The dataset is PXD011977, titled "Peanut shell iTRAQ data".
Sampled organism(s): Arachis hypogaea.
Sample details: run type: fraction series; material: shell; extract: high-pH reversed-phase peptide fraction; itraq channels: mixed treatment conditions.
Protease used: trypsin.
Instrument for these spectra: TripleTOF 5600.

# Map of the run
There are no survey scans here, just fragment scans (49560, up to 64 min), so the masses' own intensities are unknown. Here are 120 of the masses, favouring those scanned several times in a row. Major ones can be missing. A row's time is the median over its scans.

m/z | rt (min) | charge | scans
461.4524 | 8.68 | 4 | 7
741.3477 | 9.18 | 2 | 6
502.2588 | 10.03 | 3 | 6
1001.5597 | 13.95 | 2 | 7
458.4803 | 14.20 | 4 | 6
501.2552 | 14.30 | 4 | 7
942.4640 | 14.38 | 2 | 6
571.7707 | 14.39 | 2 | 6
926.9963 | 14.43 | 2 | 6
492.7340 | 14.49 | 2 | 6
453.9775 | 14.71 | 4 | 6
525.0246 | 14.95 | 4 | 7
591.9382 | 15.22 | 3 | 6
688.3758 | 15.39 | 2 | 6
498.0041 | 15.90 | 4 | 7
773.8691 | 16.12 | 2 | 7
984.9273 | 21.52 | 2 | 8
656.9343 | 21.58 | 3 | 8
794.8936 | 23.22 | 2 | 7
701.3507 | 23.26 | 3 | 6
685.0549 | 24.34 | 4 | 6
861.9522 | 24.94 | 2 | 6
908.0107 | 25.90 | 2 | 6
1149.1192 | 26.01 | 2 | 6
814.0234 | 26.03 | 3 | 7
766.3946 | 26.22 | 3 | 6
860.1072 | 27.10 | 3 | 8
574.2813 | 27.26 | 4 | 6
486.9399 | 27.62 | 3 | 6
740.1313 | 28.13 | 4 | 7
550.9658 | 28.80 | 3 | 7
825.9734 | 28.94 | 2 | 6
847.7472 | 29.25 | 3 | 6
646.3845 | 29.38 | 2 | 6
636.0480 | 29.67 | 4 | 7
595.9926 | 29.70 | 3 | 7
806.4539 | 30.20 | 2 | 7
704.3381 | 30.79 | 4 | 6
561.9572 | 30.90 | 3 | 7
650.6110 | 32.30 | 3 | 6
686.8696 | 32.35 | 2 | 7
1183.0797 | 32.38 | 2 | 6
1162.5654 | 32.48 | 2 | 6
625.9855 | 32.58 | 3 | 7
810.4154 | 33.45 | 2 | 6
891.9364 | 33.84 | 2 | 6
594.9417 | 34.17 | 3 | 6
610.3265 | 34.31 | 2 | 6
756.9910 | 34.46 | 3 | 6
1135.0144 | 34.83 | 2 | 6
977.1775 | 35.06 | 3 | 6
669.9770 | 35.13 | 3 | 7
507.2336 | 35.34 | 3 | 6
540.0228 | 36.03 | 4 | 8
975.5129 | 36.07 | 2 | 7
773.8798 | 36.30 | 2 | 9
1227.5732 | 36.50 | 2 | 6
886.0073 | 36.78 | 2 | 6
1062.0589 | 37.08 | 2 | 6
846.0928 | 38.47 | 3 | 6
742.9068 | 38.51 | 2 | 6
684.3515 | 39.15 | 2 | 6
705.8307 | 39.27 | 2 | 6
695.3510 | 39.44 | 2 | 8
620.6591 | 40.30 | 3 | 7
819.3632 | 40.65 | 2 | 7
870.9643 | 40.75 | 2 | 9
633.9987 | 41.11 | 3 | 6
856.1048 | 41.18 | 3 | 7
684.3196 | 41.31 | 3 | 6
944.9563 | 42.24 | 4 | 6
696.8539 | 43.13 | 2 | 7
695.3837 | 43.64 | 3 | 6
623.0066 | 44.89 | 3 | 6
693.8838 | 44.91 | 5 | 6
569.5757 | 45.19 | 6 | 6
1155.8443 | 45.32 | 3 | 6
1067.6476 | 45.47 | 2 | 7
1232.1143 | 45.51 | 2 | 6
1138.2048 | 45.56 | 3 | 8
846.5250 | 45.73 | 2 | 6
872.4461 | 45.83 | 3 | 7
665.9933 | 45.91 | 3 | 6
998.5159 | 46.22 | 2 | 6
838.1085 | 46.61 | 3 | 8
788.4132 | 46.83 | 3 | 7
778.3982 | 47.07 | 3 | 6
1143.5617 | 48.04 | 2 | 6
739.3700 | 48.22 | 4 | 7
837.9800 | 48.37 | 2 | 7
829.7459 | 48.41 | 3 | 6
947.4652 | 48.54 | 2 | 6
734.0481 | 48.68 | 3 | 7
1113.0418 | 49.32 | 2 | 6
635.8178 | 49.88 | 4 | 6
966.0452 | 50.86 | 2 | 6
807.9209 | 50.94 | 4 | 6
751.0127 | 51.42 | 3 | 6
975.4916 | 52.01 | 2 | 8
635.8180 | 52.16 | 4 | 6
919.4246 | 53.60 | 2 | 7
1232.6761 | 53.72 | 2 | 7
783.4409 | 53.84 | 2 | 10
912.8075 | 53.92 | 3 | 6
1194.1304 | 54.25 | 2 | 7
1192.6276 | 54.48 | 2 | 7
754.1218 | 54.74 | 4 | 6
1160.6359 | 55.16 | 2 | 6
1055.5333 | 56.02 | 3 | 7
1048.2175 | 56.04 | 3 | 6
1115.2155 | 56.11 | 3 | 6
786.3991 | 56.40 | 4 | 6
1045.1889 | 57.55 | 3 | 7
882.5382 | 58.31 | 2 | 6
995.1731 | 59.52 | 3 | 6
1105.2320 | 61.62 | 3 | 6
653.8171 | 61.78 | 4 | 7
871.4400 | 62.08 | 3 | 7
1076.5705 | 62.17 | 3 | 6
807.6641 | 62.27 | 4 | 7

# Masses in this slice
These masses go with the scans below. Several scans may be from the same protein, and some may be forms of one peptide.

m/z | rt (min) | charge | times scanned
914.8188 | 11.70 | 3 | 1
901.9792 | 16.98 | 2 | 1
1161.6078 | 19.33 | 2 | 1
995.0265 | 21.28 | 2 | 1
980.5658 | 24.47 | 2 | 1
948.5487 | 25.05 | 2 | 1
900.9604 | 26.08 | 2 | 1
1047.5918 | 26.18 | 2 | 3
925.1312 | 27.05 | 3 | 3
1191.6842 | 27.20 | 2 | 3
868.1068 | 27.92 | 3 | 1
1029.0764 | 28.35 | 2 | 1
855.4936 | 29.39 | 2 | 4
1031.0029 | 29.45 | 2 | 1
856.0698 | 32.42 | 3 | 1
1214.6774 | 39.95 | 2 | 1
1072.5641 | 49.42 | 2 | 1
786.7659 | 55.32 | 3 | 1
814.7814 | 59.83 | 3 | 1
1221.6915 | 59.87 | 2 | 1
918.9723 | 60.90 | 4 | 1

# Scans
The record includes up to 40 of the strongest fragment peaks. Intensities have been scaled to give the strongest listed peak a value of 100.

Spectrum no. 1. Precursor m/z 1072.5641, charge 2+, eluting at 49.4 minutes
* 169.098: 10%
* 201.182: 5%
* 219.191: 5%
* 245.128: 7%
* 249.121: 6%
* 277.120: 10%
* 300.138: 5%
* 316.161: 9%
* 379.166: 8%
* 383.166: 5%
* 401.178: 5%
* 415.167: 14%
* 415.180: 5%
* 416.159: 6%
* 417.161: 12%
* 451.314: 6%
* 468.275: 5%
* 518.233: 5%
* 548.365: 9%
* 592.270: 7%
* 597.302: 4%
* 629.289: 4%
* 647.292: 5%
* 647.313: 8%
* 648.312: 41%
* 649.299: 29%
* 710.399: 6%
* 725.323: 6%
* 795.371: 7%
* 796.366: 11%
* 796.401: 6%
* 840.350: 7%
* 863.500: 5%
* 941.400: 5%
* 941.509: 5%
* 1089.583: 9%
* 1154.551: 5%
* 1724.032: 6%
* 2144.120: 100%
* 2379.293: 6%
Assigned peaks: 2144.120 (precursor+) | 710.399 (b3+) | 941.509 (b6+) | 468.275 (b1+) | 597.302 (b2+)
Match: [iTRAQ8plex]-YELGSSVPSFWIGIER
Confidence: very likely, 90%

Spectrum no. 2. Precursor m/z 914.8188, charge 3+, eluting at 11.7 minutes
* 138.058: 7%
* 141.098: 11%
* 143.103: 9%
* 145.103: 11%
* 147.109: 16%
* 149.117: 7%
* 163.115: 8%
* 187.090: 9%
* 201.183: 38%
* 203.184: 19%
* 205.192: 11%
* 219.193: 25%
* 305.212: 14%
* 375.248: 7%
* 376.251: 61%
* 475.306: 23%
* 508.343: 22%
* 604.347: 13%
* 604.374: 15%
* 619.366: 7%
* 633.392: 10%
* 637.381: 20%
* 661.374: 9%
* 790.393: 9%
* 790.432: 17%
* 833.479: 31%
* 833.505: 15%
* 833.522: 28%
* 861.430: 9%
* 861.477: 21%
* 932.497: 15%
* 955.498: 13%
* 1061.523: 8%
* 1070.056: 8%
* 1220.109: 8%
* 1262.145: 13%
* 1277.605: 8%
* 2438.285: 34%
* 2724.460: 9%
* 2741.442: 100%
Assigned peaks: 376.251 (b1+) | 475.306 (b2+) | 508.343 (y2+) | 861.477 (b6+) | 637.381 (y3+) | 790.432 (b5+) | 932.497 (b7+) | 604.374 (b3+) | 833.505 (y5+) | 305.212 (tag ion) | 955.498 (b13++) | 633.392 (y6++) | 661.374 (b4+) | 1070.056 (y15++) | 1061.523 (b8+) | 1277.605 (b10+) | 619.366 (y3-H2O+)
Match: [iTRAQ8plex]-AVEGEAAESEAEK[iTRAQ8plex]PVEGK[iTRAQ8plex]
Confidence: near certain, 99%

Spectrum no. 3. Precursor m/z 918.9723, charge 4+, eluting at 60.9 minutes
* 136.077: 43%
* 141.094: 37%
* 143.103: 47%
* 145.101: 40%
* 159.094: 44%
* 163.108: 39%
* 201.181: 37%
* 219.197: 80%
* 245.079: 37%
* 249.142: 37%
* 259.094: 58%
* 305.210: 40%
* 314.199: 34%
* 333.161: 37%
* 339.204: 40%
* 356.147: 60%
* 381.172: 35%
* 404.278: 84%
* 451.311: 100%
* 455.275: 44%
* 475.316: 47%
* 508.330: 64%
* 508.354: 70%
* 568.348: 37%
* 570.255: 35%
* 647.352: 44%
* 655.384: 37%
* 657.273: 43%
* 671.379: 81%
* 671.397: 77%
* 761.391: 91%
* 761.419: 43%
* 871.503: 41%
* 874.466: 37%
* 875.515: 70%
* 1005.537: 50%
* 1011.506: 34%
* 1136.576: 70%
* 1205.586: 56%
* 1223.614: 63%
Assigned peaks: 451.311 (y1+) | 404.278 (b1+) | 671.379 (y9++) | 671.397 (y3+) | 1136.576 (b8+) | 508.330 (y2+) | 1223.614 (b9+) | 356.147 (internal PEE) | 259.094 (internal EE) | 1205.586 (b9-H2O+) | 1005.537 (b7+) | 475.316 (b2+) | 647.352 (b4+) | 136.077 (immonium Y) | 761.419 (b5+) | 871.503 (y5+) | 305.210 (tag ion) | 245.079 (internal DE) | 874.466 (b6+) | 568.348 (internal PPFII) | 655.384 (internal PPFIIS)
Match: [iTRAQ8plex]-VAGDNIMMSPPFIISPEEVDELISIYGK[iTRAQ8plex]
Confidence: very likely, 90%

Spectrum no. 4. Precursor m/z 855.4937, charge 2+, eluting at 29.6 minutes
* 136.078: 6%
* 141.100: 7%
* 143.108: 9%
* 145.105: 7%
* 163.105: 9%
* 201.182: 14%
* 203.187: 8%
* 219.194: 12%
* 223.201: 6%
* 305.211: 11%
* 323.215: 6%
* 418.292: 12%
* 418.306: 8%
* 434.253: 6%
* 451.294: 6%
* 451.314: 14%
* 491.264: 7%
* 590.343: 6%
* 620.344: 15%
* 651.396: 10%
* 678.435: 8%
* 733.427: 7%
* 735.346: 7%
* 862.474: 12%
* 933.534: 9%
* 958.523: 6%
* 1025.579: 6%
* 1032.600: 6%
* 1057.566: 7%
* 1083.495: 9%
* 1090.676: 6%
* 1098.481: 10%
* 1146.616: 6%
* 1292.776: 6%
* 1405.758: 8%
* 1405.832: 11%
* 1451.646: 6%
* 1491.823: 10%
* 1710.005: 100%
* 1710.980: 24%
Assigned peaks: 1710.005 (precursor+) | 1710.980 (precursor+ isotope) | 620.344 (b3+) | 451.314 (y1+) | 862.474 (b5+) | 418.292 (b1+) | 305.211 (tag ion) | 933.534 (b6+) | 678.435 (y3+) | 733.427 (b4+) | 1146.616 (b8+) | 1090.676 (y7+) | 1032.600 (b7+) | 1292.776 (y9+)
Match: [iTRAQ8plex]-ISDLEAVNLK[iTRAQ8plex]
Confidence: near certain, 99%

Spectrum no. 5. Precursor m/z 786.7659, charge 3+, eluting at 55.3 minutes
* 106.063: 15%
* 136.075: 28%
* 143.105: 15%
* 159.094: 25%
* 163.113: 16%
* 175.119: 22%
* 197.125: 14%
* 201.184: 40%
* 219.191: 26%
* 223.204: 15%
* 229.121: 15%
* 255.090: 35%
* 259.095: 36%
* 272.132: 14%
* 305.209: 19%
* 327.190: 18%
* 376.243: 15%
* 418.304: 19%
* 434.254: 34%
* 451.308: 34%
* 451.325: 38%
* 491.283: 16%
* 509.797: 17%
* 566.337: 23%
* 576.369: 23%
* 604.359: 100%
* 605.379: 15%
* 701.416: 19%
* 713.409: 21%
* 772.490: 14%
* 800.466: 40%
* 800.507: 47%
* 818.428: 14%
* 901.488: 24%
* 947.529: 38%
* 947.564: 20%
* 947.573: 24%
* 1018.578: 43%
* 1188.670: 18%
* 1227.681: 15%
Assigned peaks: 604.359 (b3+) | 1018.578 (b7+) | 800.466 (b5+) | 451.325 (y1+) | 434.254 (b1+) | 901.488 (y5+) | 576.369 (a3+) | 566.337 (y2+) | 713.409 (y3+) | 947.564 (b6+) | 305.209 (tag ion) | 701.416 (b4+) | 1188.670 (b9+) | 491.283 (b2+) | 1227.681 (y9+) | 772.490 (a5+) | 197.125 (internal PV)
Match: [iTRAQ8plex]-EGLPVFAIGVGLSTFDK[iTRAQ8plex]
Confidence: near certain, 99%

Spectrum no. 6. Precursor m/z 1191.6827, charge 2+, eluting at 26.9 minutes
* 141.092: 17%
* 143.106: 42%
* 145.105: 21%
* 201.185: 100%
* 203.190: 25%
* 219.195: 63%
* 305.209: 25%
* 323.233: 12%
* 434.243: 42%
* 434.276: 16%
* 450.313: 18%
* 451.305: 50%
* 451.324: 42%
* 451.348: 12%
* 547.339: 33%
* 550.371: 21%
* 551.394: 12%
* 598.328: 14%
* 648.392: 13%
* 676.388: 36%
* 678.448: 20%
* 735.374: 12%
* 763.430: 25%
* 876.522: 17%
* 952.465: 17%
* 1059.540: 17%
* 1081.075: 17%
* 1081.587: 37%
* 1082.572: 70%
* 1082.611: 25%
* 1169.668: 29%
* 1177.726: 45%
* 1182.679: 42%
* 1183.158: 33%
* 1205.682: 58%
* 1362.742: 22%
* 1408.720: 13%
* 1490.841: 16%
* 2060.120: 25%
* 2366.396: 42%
Assigned peaks: 1205.682 (b8+) | 1177.726 (y7+) | 1182.679 (precursor-H2O++) | 434.243 (b1+) | 451.324 (y1+) | 676.388 (b3+) | 1183.158 (precursor-NH3++) | 547.339 (b2+) | 763.430 (b4+) | 550.371 (y2+) | 678.448 (y3+) | 876.522 (b5+) | 434.276 (y1-NH3+) | 1490.841 (b10+) | 648.392 (a3+)
Match: [iTRAQ8plex]-ELESLTLDRETIQVK[iTRAQ8plex]
Confidence: near certain, 99%

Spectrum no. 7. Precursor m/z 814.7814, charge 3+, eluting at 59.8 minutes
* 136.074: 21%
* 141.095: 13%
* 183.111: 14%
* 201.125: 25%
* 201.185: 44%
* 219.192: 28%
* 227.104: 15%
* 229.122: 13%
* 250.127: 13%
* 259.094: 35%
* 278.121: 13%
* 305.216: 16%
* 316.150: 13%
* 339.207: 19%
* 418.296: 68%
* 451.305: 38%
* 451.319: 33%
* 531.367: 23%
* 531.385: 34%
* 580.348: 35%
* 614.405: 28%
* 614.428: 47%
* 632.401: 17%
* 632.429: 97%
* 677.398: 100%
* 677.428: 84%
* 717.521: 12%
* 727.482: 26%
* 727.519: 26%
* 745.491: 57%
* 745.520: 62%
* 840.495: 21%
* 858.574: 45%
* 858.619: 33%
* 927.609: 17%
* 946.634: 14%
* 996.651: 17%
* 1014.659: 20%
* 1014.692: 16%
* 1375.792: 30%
Assigned peaks: 632.429 (b3+) | 677.428 (y3+) | 418.296 (b1+) | 745.520 (b4+) | 614.428 (b3-H2O+) | 858.574 (b5+) | 580.348 (y2+) | 531.385 (b2+) | 451.319 (y1+) | 1375.792 (b10+) | 727.519 (b4-H2O+) | 201.125 (internal IS) | 840.495 (y4+) | 136.074 (immonium Y) | 1014.659 (b7-H2O+) | 339.207 (y3++) | 927.609 (b6-H2O+) | 305.216 (tag ion) | 227.104 (internal PE) | 183.111 (internal IS-H2O) | 229.122 (internal ID) | 316.150 (internal SID) | 717.521 (a4+)
Match: [iTRAQ8plex]-LLTIISSIDDLNYPEK[iTRAQ8plex]
Confidence: near certain, 99%

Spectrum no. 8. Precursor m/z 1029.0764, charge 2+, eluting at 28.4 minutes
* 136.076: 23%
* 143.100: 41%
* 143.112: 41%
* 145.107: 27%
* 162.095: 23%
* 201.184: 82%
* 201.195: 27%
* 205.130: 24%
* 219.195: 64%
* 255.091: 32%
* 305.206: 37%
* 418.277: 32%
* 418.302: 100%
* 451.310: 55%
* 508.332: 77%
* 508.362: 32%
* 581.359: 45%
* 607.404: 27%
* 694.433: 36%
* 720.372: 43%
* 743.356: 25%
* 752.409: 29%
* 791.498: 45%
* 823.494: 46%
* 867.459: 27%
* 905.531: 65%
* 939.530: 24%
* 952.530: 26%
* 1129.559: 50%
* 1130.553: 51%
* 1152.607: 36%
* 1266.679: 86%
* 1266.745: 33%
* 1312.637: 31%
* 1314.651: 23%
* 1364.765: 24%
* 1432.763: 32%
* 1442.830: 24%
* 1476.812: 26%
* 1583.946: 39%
Assigned peaks: 418.302 (b1+) | 1266.679 (b8+) | 508.332 (y2+) | 905.531 (y6+) | 451.310 (y1+) | 823.494 (b4+) | 791.498 (y5+) | 581.359 (b2+) | 305.206 (tag ion) | 694.433 (b3+) | 1152.607 (b7+) | 1432.763 (b10-H2O+) | 607.404 (y3+) | 952.530 (b5+) | 1476.812 (y11+) | 136.076 (immonium Y)
Match: [iTRAQ8plex]-LYIEESINPSVGK[iTRAQ8plex]
Confidence: near certain, 99%

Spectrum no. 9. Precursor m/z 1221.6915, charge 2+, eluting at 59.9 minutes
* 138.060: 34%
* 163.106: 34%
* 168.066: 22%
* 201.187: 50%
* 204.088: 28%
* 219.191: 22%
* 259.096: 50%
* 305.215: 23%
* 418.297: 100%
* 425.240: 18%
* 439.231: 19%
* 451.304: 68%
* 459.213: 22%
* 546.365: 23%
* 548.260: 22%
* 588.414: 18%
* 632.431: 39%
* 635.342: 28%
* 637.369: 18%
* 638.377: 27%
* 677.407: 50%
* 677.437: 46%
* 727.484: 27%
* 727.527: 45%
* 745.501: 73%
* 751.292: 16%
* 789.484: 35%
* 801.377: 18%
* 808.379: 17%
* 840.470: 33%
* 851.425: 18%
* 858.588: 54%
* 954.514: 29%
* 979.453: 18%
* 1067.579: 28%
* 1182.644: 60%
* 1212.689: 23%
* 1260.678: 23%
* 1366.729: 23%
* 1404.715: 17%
Same neutral mass as scan 7, in a different charge state and at about the same time. Recurring here: scan 7's b1+, b3+ and b5+.
Assigned peaks: 418.297 (b1+) | 745.501 (b4+) | 451.304 (y1+) | 1182.644 (y7+) | 858.588 (b5+) | 677.407 (y3+) | 632.431 (b3+) | 840.470 (y4+) | 954.514 (y5+) | 1067.579 (y6+) | 727.484 (b4-H2O+) | 305.215 (tag ion) | 1212.689 (precursor-H2O++)
Match: [iTRAQ8plex]-LLTIISSIDDLNYPEK[iTRAQ8plex]
Confidence: near certain, 99%

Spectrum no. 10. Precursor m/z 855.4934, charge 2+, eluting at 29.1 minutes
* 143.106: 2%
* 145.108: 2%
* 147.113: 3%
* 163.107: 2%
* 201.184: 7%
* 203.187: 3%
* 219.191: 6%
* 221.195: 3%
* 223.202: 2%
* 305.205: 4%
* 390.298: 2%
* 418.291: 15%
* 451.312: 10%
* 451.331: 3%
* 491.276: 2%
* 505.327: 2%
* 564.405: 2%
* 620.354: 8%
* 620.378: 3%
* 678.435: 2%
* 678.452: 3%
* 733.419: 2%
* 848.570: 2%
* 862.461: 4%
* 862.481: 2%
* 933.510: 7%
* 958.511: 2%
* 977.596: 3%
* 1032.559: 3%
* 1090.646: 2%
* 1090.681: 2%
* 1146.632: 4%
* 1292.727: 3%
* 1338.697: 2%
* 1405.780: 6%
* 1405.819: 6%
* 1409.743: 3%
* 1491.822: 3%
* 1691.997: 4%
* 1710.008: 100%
The same precursor as scan 4. Shared peaks include scan 4's b1+, b3+, b4+, b5+, b8+, y1+ and y7+.
Assigned peaks: 1710.008 (precursor+) | 418.291 (b1+) | 451.312 (y1+) | 620.354 (b3+) | 933.510 (b6+) | 1146.632 (b8+) | 1032.559 (b7+) | 977.596 (y6+) | 678.452 (y3+) | 1292.727 (y9+) | 390.298 (a1+) | 733.419 (b4+) | 1090.681 (y7+) | 848.570 (y5+) | 564.405 (y2+) | 505.327 (b2+) | 862.481 (b5+)
Match: [iTRAQ8plex]-ISDLEAVNLK[iTRAQ8plex]
Confidence: near certain, 99%

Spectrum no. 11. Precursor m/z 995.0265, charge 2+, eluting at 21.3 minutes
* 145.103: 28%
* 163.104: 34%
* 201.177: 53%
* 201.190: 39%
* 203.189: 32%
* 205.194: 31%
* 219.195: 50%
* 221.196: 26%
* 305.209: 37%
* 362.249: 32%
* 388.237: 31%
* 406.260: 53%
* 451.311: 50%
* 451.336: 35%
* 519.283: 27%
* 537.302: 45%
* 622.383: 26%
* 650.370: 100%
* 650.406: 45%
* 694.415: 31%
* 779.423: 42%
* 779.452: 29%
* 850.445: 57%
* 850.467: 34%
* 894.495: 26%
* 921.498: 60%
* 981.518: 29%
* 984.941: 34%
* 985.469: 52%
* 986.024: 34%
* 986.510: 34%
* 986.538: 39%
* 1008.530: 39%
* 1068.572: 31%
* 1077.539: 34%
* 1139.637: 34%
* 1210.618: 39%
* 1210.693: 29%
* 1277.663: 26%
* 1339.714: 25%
Assigned peaks: 650.370 (b3+) | 921.498 (b6+) | 406.260 (b1+) | 451.311 (y1+) | 537.302 (b2+) | 779.423 (b4+) | 986.538 (precursor-NH3++) | 1008.530 (b7+) | 305.209 (tag ion) | 850.467 (b5+) | 986.024 (precursor-H2O++) | 1139.637 (y8+) | 986.510 (precursor-H2O++ isotope) | 1077.539 (b8-H2O+) | 1068.572 (y7+) | 694.415 (y3+) | 981.518 (y6+) | 1210.693 (y9+) | 519.283 (b2-H2O+) | 894.495 (y5+) | 1277.663 (b10-H2O+) | 622.383 (a3+) | 1339.714 (y10+)
Match: [iTRAQ8plex]-TMIEAASSSLNEK[iTRAQ8plex]
Confidence: near certain, 99%

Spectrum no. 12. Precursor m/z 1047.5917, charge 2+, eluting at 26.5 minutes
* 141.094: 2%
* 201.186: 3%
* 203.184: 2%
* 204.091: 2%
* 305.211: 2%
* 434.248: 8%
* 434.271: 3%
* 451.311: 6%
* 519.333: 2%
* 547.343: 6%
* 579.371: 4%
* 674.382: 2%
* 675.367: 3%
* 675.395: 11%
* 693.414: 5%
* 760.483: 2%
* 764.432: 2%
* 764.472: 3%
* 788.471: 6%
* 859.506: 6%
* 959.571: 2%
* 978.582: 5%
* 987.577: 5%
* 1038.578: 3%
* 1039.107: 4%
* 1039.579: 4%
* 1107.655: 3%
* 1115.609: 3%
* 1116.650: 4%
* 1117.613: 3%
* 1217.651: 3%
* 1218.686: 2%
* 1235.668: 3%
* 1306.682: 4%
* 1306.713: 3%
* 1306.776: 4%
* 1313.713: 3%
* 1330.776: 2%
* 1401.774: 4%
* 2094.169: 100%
Assigned peaks: 2094.169 (precursor+) | 675.395 (b3+) | 434.248 (b1+) | 859.506 (b5+) | 547.343 (b2+) | 451.311 (y1+) | 788.471 (b4+) | 978.582 (y6+) | 693.414 (y3+) | 987.577 (b6+) | 579.371 (y2+) | 1039.107 (precursor-NH3++) | 1116.650 (b7+) | 1401.774 (b10+) | 764.472 (y4+) | 1313.713 (b9-NH3+) | 1235.668 (y8+) | 1306.713 (y9+) | 1038.578 (precursor-H2O++) | 1107.655 (y7+) | 434.271 (y1-NH3+) | 1217.651 (b8+) | 519.333 (a2+) | 1330.776 (b9+) | 1218.686 (y8-NH3+) | 305.211 (tag ion) | 760.483 (a4+) | 959.571 (a6+)
Match: [iTRAQ8plex]-ELQLAQETIANQK[iTRAQ8plex]
Confidence: near certain, 99%

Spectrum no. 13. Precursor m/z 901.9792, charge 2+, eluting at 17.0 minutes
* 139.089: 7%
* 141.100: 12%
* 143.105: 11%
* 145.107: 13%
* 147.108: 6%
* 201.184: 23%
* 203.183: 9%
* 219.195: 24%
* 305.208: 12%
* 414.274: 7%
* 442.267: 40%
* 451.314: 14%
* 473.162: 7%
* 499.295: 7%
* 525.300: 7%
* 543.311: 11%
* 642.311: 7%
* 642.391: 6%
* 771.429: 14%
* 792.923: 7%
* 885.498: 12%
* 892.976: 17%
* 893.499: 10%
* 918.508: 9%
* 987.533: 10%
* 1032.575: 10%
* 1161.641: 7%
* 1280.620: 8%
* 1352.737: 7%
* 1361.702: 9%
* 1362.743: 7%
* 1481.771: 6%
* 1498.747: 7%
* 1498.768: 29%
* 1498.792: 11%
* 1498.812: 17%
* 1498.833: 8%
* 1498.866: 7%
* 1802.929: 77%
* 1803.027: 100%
Assigned peaks: 442.267 (b1+) | 892.976 (precursor-H2O++) | 451.314 (y1+) | 771.429 (b4+) | 305.208 (tag ion) | 885.498 (y5+) | 543.311 (b2+) | 893.499 (precursor-NH3++) | 1032.575 (y6+) | 987.533 (b6-H2O+) | 1361.702 (y9+) | 918.508 (b5+) | 1161.641 (y7+) | 525.300 (b2-H2O+) | 414.274 (a1+) | 642.391 (b3+)
Match: [iTRAQ8plex]-HTVEFSFAEK[iTRAQ8plex]
Confidence: near certain, 99%

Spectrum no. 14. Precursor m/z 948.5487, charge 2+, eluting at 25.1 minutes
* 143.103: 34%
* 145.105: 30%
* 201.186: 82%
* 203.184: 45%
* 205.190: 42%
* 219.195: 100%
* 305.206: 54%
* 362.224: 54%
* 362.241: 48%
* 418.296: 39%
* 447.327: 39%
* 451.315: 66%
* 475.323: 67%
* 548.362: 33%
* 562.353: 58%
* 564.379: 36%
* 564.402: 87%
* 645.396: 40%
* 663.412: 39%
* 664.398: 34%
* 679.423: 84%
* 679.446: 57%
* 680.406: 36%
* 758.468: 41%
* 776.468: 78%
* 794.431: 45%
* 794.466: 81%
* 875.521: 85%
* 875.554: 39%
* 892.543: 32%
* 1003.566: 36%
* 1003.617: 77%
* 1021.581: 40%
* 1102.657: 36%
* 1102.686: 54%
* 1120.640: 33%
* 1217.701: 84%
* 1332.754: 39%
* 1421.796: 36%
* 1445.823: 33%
Assigned peaks: 564.402 (y2+) | 875.521 (y5-H2O+) | 1217.701 (b9+) | 679.423 (y3+) | 794.466 (y4+) | 776.468 (b5+) | 1003.617 (b7+) | 475.323 (b2+) | 451.315 (y1+) | 562.353 (b3+) | 1102.686 (b8+) | 362.241 (b1+) | 758.468 (b5-H2O+) | 645.396 (b4-H2O+) | 1021.581 (y6+) | 447.327 (a2+) | 875.554 (b6+) | 1332.754 (b10+) | 663.412 (b4+) | 1102.657 (y7-H2O+) | 1003.566 (y6-H2O+) | 1421.796 (y10+) | 1445.823 (b11+) | 1120.640 (y7+)
Match: [iTRAQ8plex]-GISTIVQVN[Deamidated]DLK[iTRAQ8plex]
Confidence: near certain, 98%

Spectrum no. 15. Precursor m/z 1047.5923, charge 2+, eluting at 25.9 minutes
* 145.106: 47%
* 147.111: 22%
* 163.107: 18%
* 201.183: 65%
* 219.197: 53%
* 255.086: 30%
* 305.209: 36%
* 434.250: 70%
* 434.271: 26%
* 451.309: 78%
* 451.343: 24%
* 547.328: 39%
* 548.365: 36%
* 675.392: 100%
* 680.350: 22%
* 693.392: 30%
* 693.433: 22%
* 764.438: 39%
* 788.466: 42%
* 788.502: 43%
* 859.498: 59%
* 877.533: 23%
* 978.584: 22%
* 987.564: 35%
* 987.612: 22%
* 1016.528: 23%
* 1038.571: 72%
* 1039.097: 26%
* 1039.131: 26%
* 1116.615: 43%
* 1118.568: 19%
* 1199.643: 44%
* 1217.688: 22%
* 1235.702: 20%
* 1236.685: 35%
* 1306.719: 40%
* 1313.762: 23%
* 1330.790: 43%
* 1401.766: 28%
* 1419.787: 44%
The same precursor as scan 12. Recurring here: scan 12's b4+, b5+, b6+, b9+, b10+, y1+, y6+ and y9+.
Assigned peaks: 675.392 (b3+) | 451.309 (y1+) | 1038.571 (precursor-H2O++) | 434.250 (b1+) | 859.498 (b5+) | 1199.643 (b8-H2O+) | 1419.787 (y10+) | 1330.790 (b9+) | 1116.615 (b7+) | 788.466 (b4+) | 1306.719 (y9+) | 547.328 (b2+) | 764.438 (y4+) | 305.209 (tag ion) | 987.564 (b6+) | 1401.766 (b10+) | 1039.097 (precursor-NH3++) | 434.271 (y1-NH3+) | 877.533 (y5+) | 1313.762 (b9-NH3+) | 693.433 (y3+) | 978.584 (y6+) | 1217.688 (b8+) | 1235.702 (y8+)
Match: [iTRAQ8plex]-ELQLAQETIANQK[iTRAQ8plex]
Confidence: near certain, 99%

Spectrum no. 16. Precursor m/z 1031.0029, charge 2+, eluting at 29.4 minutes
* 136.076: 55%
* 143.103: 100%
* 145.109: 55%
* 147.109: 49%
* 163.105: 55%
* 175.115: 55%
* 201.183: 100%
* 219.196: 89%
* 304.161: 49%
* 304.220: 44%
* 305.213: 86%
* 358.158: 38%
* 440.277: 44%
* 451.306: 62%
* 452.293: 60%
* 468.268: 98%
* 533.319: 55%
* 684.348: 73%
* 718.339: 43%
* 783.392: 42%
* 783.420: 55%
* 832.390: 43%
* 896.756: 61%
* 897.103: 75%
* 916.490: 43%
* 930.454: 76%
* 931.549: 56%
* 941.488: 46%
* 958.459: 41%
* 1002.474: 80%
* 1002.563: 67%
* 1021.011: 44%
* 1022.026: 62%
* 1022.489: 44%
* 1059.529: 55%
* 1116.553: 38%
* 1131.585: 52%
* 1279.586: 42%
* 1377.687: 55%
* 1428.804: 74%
Assigned peaks: 468.268 (b1+) | 305.213 (tag ion) | 1002.474 (y9+) | 930.454 (b5+) | 684.348 (b3+) | 1022.026 (precursor-H2O++) | 1059.529 (b6+) | 136.076 (immonium Y) | 175.115 (y1+) | 783.420 (b4+) | 1377.687 (y12+) | 304.161 (y2+) | 440.277 (a1+) | 1022.489 (precursor-NH3++) | 718.339 (y6+) | 832.390 (y7+) | 1116.553 (b7+)
Match: [iTRAQ8plex]-YSEVFEGINVNSNER
Confidence: near certain, 99%

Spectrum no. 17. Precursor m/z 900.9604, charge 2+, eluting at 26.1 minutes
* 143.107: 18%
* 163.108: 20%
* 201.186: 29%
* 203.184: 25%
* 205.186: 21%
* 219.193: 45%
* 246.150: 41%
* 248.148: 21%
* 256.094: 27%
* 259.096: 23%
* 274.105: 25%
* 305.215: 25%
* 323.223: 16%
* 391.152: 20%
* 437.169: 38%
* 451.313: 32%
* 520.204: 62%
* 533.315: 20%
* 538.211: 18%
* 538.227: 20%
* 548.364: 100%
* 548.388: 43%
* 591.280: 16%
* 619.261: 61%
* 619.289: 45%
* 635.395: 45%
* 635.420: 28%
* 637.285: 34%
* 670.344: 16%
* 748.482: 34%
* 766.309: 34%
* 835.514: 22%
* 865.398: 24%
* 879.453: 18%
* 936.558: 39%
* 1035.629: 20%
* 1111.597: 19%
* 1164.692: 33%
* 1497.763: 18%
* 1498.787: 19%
Assigned peaks: 548.364 (y2+) | 520.204 (b5-H2O+) | 619.261 (b6-H2O+) | 635.395 (y3+) | 936.558 (y6+) | 437.169 (b4+) | 748.482 (y4+) | 637.285 (b6+) | 766.309 (b7+) | 1164.692 (y8+) | 451.313 (y1+) | 256.094 (b3-H2O+) | 305.215 (tag ion) | 274.105 (b3+) | 865.398 (b8+) | 835.514 (y5+) | 1035.629 (y7+) | 538.211 (b5+)
Match: [Acetyl]-SSGYTVEVTSLSPK[iTRAQ8plex]
Confidence: near certain, 99%

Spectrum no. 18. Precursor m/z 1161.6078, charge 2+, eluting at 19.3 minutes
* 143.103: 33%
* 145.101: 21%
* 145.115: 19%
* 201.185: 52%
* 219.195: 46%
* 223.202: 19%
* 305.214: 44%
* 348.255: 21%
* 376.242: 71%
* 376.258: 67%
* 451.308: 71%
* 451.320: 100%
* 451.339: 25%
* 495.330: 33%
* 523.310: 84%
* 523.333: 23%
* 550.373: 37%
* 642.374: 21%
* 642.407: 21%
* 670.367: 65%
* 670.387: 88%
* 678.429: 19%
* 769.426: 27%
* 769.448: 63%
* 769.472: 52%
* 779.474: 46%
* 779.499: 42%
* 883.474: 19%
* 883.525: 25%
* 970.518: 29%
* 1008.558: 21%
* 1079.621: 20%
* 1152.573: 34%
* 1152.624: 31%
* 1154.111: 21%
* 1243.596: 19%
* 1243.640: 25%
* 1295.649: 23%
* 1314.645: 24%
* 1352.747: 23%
Assigned peaks: 451.320 (y1+) | 670.387 (b3+) | 523.310 (b2+) | 376.242 (b1+) | 769.448 (b4+) | 305.214 (tag ion) | 779.499 (y4+) | 550.373 (y2+) | 495.330 (a2+) | 1152.624 (precursor-H2O++) | 970.518 (b6+) | 1243.640 (b9+) | 1314.645 (b10+) | 1352.747 (y10+) | 1295.649 (y9+) | 348.255 (a1+) | 642.407 (a3+) | 1008.558 (y6+) | 1079.621 (y7+) | 678.429 (y3+) | 883.474 (b5+)
Match: [iTRAQ8plex]-AFFVNSGSEANDTQVK[iTRAQ8plex]
Confidence: near certain, 99%

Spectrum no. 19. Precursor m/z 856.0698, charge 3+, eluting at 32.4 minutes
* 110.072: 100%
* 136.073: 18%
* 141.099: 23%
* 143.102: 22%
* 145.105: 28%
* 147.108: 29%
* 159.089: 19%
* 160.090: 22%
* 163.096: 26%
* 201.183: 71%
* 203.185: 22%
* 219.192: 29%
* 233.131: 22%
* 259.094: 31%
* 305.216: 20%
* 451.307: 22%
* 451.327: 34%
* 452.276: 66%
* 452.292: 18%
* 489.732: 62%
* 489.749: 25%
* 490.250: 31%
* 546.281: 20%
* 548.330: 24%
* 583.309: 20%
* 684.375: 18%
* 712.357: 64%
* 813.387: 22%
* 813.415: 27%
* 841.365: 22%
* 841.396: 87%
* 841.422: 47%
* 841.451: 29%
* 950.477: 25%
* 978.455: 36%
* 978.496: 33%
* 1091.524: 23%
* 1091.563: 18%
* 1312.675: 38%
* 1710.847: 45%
Assigned peaks: 110.072 (immonium H) | 841.396 (b4+) | 452.276 (b1+) | 712.357 (b3+) | 489.732 (b5++) | 1312.675 (y8+) | 978.455 (b5+) | 451.327 (y1+) | 259.094 (internal EE) | 841.451 (y4+) | 813.415 (a4+) | 548.330 (y2-NH3+) | 583.309 (b2+) | 546.281 (b6++) | 684.375 (a3+) | 1091.563 (b6+) | 136.073 (immonium Y)
Match: [iTRAQ8plex]-FMEEHIYPMENEFNK[iTRAQ8plex]
Confidence: near certain, 99%

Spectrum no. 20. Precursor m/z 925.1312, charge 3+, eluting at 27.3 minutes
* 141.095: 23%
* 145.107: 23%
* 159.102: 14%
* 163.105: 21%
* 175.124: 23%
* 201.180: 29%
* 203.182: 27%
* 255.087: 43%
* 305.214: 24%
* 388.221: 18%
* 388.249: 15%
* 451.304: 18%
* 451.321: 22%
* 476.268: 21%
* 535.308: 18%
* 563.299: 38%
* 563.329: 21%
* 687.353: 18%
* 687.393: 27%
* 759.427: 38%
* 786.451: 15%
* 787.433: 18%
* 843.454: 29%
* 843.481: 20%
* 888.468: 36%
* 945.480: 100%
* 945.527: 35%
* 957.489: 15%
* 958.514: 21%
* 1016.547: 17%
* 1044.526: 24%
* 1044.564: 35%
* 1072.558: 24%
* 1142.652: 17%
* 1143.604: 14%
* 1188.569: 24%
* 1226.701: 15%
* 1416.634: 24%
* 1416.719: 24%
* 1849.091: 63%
Assigned peaks: 945.480 (b7+) | 759.427 (b5+) | 563.299 (b3+) | 888.468 (b6+) | 1044.564 (b8+) | 1416.634 (y13+) | 305.214 (tag ion) | 1072.558 (y10+) | 175.124 (y1+) | 476.268 (b2+) | 843.481 (y8+) | 535.308 (a3+) | 388.221 (y3+) | 1016.547 (a8+) | 957.489 (y9+) | 786.451 (y7+) | 1226.701 (b10-H2O+) | 1143.604 (b9+)
Match: [iTRAQ8plex]-GNSPVEGVVTLTQDDNGPTTVNVR
Confidence: near certain, 99%

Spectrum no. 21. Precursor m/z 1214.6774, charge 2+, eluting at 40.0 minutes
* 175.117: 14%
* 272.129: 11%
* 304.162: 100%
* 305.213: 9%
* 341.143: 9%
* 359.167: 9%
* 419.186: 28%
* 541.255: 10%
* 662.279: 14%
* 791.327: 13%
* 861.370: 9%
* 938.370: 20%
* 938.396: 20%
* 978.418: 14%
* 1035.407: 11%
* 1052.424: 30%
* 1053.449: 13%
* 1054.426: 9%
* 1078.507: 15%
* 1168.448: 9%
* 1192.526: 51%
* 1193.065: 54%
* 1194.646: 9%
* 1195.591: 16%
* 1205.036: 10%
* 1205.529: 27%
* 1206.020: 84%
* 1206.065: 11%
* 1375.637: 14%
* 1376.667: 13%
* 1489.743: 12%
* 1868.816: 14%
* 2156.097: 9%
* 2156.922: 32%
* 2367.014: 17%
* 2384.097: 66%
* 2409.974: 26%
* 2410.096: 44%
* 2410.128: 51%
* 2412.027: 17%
Assigned peaks: 305.213 (tag ion)
Match: [iTRAQ8plex]-TTAAELATIQEELTNSK[iTRAQ8plex]
Confidence: toss-up, 60%
Not ruled out: [iTRAQ8plex]-FSQRLK[iTRAQ8plex]SGASALGGIGDR (long shot, 10%)
Another sequence also explains some of the peaks.

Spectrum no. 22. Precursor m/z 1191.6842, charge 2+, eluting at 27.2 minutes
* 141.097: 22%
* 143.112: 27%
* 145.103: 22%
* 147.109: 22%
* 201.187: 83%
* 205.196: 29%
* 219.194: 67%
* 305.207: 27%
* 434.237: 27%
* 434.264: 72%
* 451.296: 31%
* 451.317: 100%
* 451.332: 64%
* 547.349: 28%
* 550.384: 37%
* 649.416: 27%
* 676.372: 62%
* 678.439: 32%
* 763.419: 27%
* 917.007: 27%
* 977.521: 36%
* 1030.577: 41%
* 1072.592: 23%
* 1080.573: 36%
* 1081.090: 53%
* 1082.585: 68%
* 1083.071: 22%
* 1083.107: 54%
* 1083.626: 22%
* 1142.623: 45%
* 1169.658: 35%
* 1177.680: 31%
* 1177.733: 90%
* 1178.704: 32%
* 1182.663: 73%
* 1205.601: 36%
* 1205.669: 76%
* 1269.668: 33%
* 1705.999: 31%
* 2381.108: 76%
Same precursor as scan 6 and at about the same time. The peaks in common include that scan's b2+, b3+, b4+, b8+, y1+, y2+, y3+ and y7+.
Assigned peaks: 451.317 (y1+) | 1177.733 (y7+) | 1205.669 (b8+) | 1182.663 (precursor-H2O++) | 434.264 (b1+) | 676.372 (b3+) | 550.384 (y2+) | 977.521 (b6+) | 678.439 (y3+) | 1177.680 (a8+) | 547.349 (b2+) | 763.419 (b4+) | 917.007 (b13++) | 1072.592 (b7-H2O+)
Match: [iTRAQ8plex]-ELESLTLDRETIQVK[iTRAQ8plex]
Confidence: near certain, 99%

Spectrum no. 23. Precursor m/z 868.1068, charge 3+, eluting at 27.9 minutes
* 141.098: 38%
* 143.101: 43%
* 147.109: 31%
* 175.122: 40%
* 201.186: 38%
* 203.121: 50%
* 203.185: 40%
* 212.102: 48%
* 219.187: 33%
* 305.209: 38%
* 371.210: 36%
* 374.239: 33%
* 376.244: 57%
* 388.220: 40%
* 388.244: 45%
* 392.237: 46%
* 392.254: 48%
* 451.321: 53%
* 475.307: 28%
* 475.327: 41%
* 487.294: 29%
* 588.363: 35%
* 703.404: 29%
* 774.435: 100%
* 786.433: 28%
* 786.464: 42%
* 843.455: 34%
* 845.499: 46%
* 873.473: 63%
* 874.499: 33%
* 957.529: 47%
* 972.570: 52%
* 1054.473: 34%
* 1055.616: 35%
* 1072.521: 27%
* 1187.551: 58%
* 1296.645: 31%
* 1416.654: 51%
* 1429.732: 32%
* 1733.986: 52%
Against scan 20, this peptide measures about 171.07 Da lighter. Shared peaks include that scan's y1+, y3+, y7+ and y13+. Shifted by that mass: scan 20's b5+ to 588.363 (b3+ here), b8+ to 873.473 (b6+ here).
Assigned peaks: 774.435 (b5+) | 873.473 (b6+) | 1187.551 (y11+) | 972.570 (b7+) | 1416.654 (y13+) | 957.529 (y9+) | 845.499 (a6+) | 392.237 (b1+) | 175.122 (y1+) | 388.220 (y3+) | 305.209 (tag ion) | 371.210 (y3-NH3+) | 1055.616 (b8-H2O+) | 588.363 (b3+) | 843.455 (y8+) | 487.294 (y4+) | 786.433 (y7+) | 1072.521 (y10+)
Match: [iTRAQ8plex]-SPVEGVVTLTQDDNGPTTVNVR
Confidence: near certain, 99%

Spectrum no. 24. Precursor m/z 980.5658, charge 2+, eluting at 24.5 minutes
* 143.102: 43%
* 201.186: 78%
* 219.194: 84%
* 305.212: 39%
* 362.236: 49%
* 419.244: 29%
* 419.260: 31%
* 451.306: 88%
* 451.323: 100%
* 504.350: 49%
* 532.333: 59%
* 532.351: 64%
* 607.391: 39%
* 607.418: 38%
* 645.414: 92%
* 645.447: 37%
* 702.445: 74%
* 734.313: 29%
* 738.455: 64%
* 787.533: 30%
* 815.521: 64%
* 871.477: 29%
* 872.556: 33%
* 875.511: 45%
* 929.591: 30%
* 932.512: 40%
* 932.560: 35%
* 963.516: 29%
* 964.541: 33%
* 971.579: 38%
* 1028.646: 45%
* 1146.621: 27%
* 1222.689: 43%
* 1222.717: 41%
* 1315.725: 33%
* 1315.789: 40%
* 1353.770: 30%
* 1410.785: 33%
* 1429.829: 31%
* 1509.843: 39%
Assigned peaks: 451.323 (y1+) | 645.414 (b4+) | 702.445 (b5+) | 738.455 (y4+) | 815.521 (b6+) | 532.333 (b3+) | 362.236 (b1+) | 504.350 (a3+) | 875.511 (y5+) | 1028.646 (b9+) | 1222.717 (b11+) | 932.512 (y6+) | 305.212 (tag ion) | 1509.843 (b14+) | 971.579 (precursor-H2O++) | 607.418 (y3+) | 1315.725 (y11+) | 1410.785 (b13+) | 872.556 (b7+) | 419.260 (b2+) | 929.591 (b8+) | 787.533 (a6+) | 1353.770 (b12+)
Match: [iTRAQ8plex]-GGILGLGGVGHMGVK[iTRAQ8plex]
Confidence: near certain, 99%

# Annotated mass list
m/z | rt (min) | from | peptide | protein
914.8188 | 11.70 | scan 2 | [iTRAQ8plex]-AVEGEAAESEAEK[iTRAQ8plex]PVEGK[iTRAQ8plex] | Patellin-3 (A0A445A6E4)
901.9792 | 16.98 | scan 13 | [iTRAQ8plex]-HTVEFSFAEK[iTRAQ8plex] | Patellin-3 (A0A445A6E4)
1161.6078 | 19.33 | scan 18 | [iTRAQ8plex]-AFFVNSGSEANDTQVK[iTRAQ8plex] | Uncharacterized protein (A0A445A7Q0)
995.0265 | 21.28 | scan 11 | [iTRAQ8plex]-TMIEAASSSLNEK[iTRAQ8plex] | WIT1/2 N-terminal helical bundle domain-containing protein (A0A445E2K3)
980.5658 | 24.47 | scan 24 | [iTRAQ8plex]-GGILGLGGVGHMGVK[iTRAQ8plex] | Putative cinnamyl alcohol dehydrogenase (A0A444XVB0)
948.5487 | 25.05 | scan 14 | [iTRAQ8plex]-GISTIVQVN[Deamidated]DLK[iTRAQ8plex] | Patellin-3 (A0A445A6E4)
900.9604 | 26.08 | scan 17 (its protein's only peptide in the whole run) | [Acetyl]-SSGYTVEVTSLSPK[iTRAQ8plex] | RRM domain-containing protein (A0A444ZV46) (rests on one peptide)
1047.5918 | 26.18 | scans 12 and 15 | [iTRAQ8plex]-ELQLAQETIANQK[iTRAQ8plex] | WIT1/2 N-terminal helical bundle domain-containing protein (A0A445E2K3)
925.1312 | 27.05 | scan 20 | [iTRAQ8plex]-GNSPVEGVVTLTQDDNGPTTVNVR | Superoxide dismutase [Cu-Zn] (A0A445E4U2)
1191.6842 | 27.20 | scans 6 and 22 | [iTRAQ8plex]-ELESLTLDRETIQVK[iTRAQ8plex] | argininosuccinate synthase (A0A444ZK96)
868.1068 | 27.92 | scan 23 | [iTRAQ8plex]-SPVEGVVTLTQDDNGPTTVNVR | Superoxide dismutase [Cu-Zn] (A0A445E4U2)
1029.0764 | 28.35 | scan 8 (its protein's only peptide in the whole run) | [iTRAQ8plex]-LYIEESINPSVGK[iTRAQ8plex] | Btz domain-containing protein (A0A445CIL1) (rests on one peptide)
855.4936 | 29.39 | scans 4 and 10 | [iTRAQ8plex]-ISDLEAVNLK[iTRAQ8plex] | WIT1/2 N-terminal helical bundle domain-containing protein (A0A445E2K3)
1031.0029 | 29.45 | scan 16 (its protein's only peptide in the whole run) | [iTRAQ8plex]-YSEVFEGINVNSNER | Casein kinase II subunit alpha (A0A445ETE7) (rests on one peptide)
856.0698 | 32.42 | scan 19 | [iTRAQ8plex]-FMEEHIYPMENEFNK[iTRAQ8plex] | Acyl-CoA dehydrogenase IBR3 (A0A444WQ05)
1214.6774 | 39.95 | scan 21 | [iTRAQ8plex]-TTAAELATIQEELTNSK[iTRAQ8plex] (uncertain) | WIT1/2 N-terminal helical bundle domain-containing protein (A0A445E2K3), if the peptide is right
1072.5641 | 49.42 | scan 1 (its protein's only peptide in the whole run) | [iTRAQ8plex]-YELGSSVPSFWIGIER | Protein SIEVE ELEMENT OCCLUSION B (A0A444XQ91) (rests on one peptide)
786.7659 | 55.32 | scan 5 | [iTRAQ8plex]-EGLPVFAIGVGLSTFDK[iTRAQ8plex] | CRAL-TRIO domain-containing protein (A0A444ZDA0)
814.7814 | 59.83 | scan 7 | [iTRAQ8plex]-LLTIISSIDDLNYPEK[iTRAQ8plex] | CRAL-TRIO domain-containing protein (A0A444ZDA0)
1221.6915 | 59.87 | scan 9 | [iTRAQ8plex]-LLTIISSIDDLNYPEK[iTRAQ8plex] | CRAL-TRIO domain-containing protein (A0A444ZDA0)
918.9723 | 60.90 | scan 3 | [iTRAQ8plex]-VAGDNIMMSPPFIISPEEVDELISIYGK[iTRAQ8plex] | Uncharacterized protein (A0A445A7Q0)

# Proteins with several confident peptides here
- Scans 2, 13 and 14: 3 peptides of Patellin-3 (Ahy_B03g067309, A0A445A6E4). These scans cover residues 62-79, 415-426 and 539-548 of its 631 residues.
- Scans 3 and 18: 2 peptides of Uncharacterized protein (Ahy_B03g067675, A0A445A7Q0). These scans cover residues 219-234 and 571-598 of its 615 residues.
- Scans 4, 10, 11, 12 and 15: 3 peptides of WIT1/2 N-terminal helical bundle domain-containing protein (Ahy_A03g016214, A0A445E2K3). These scans cover residues 344-353, 705-717 and 1212-1224 of its 1357 residues. Scan 21 may belong here too.
- Scans 5, 7 and 9: 2 peptides of CRAL-TRIO domain-containing protein (Ahy_B04g069686, A0A444ZDA0). These scans cover residues 100-116 and 171-186 of its 336 residues.
- Scans 20 and 23: 2 peptides of Superoxide dismutase [Cu-Zn] (Ahy_A03g016970, A0A445E4U2). These scans cover residues 64-87 of its 207 residues.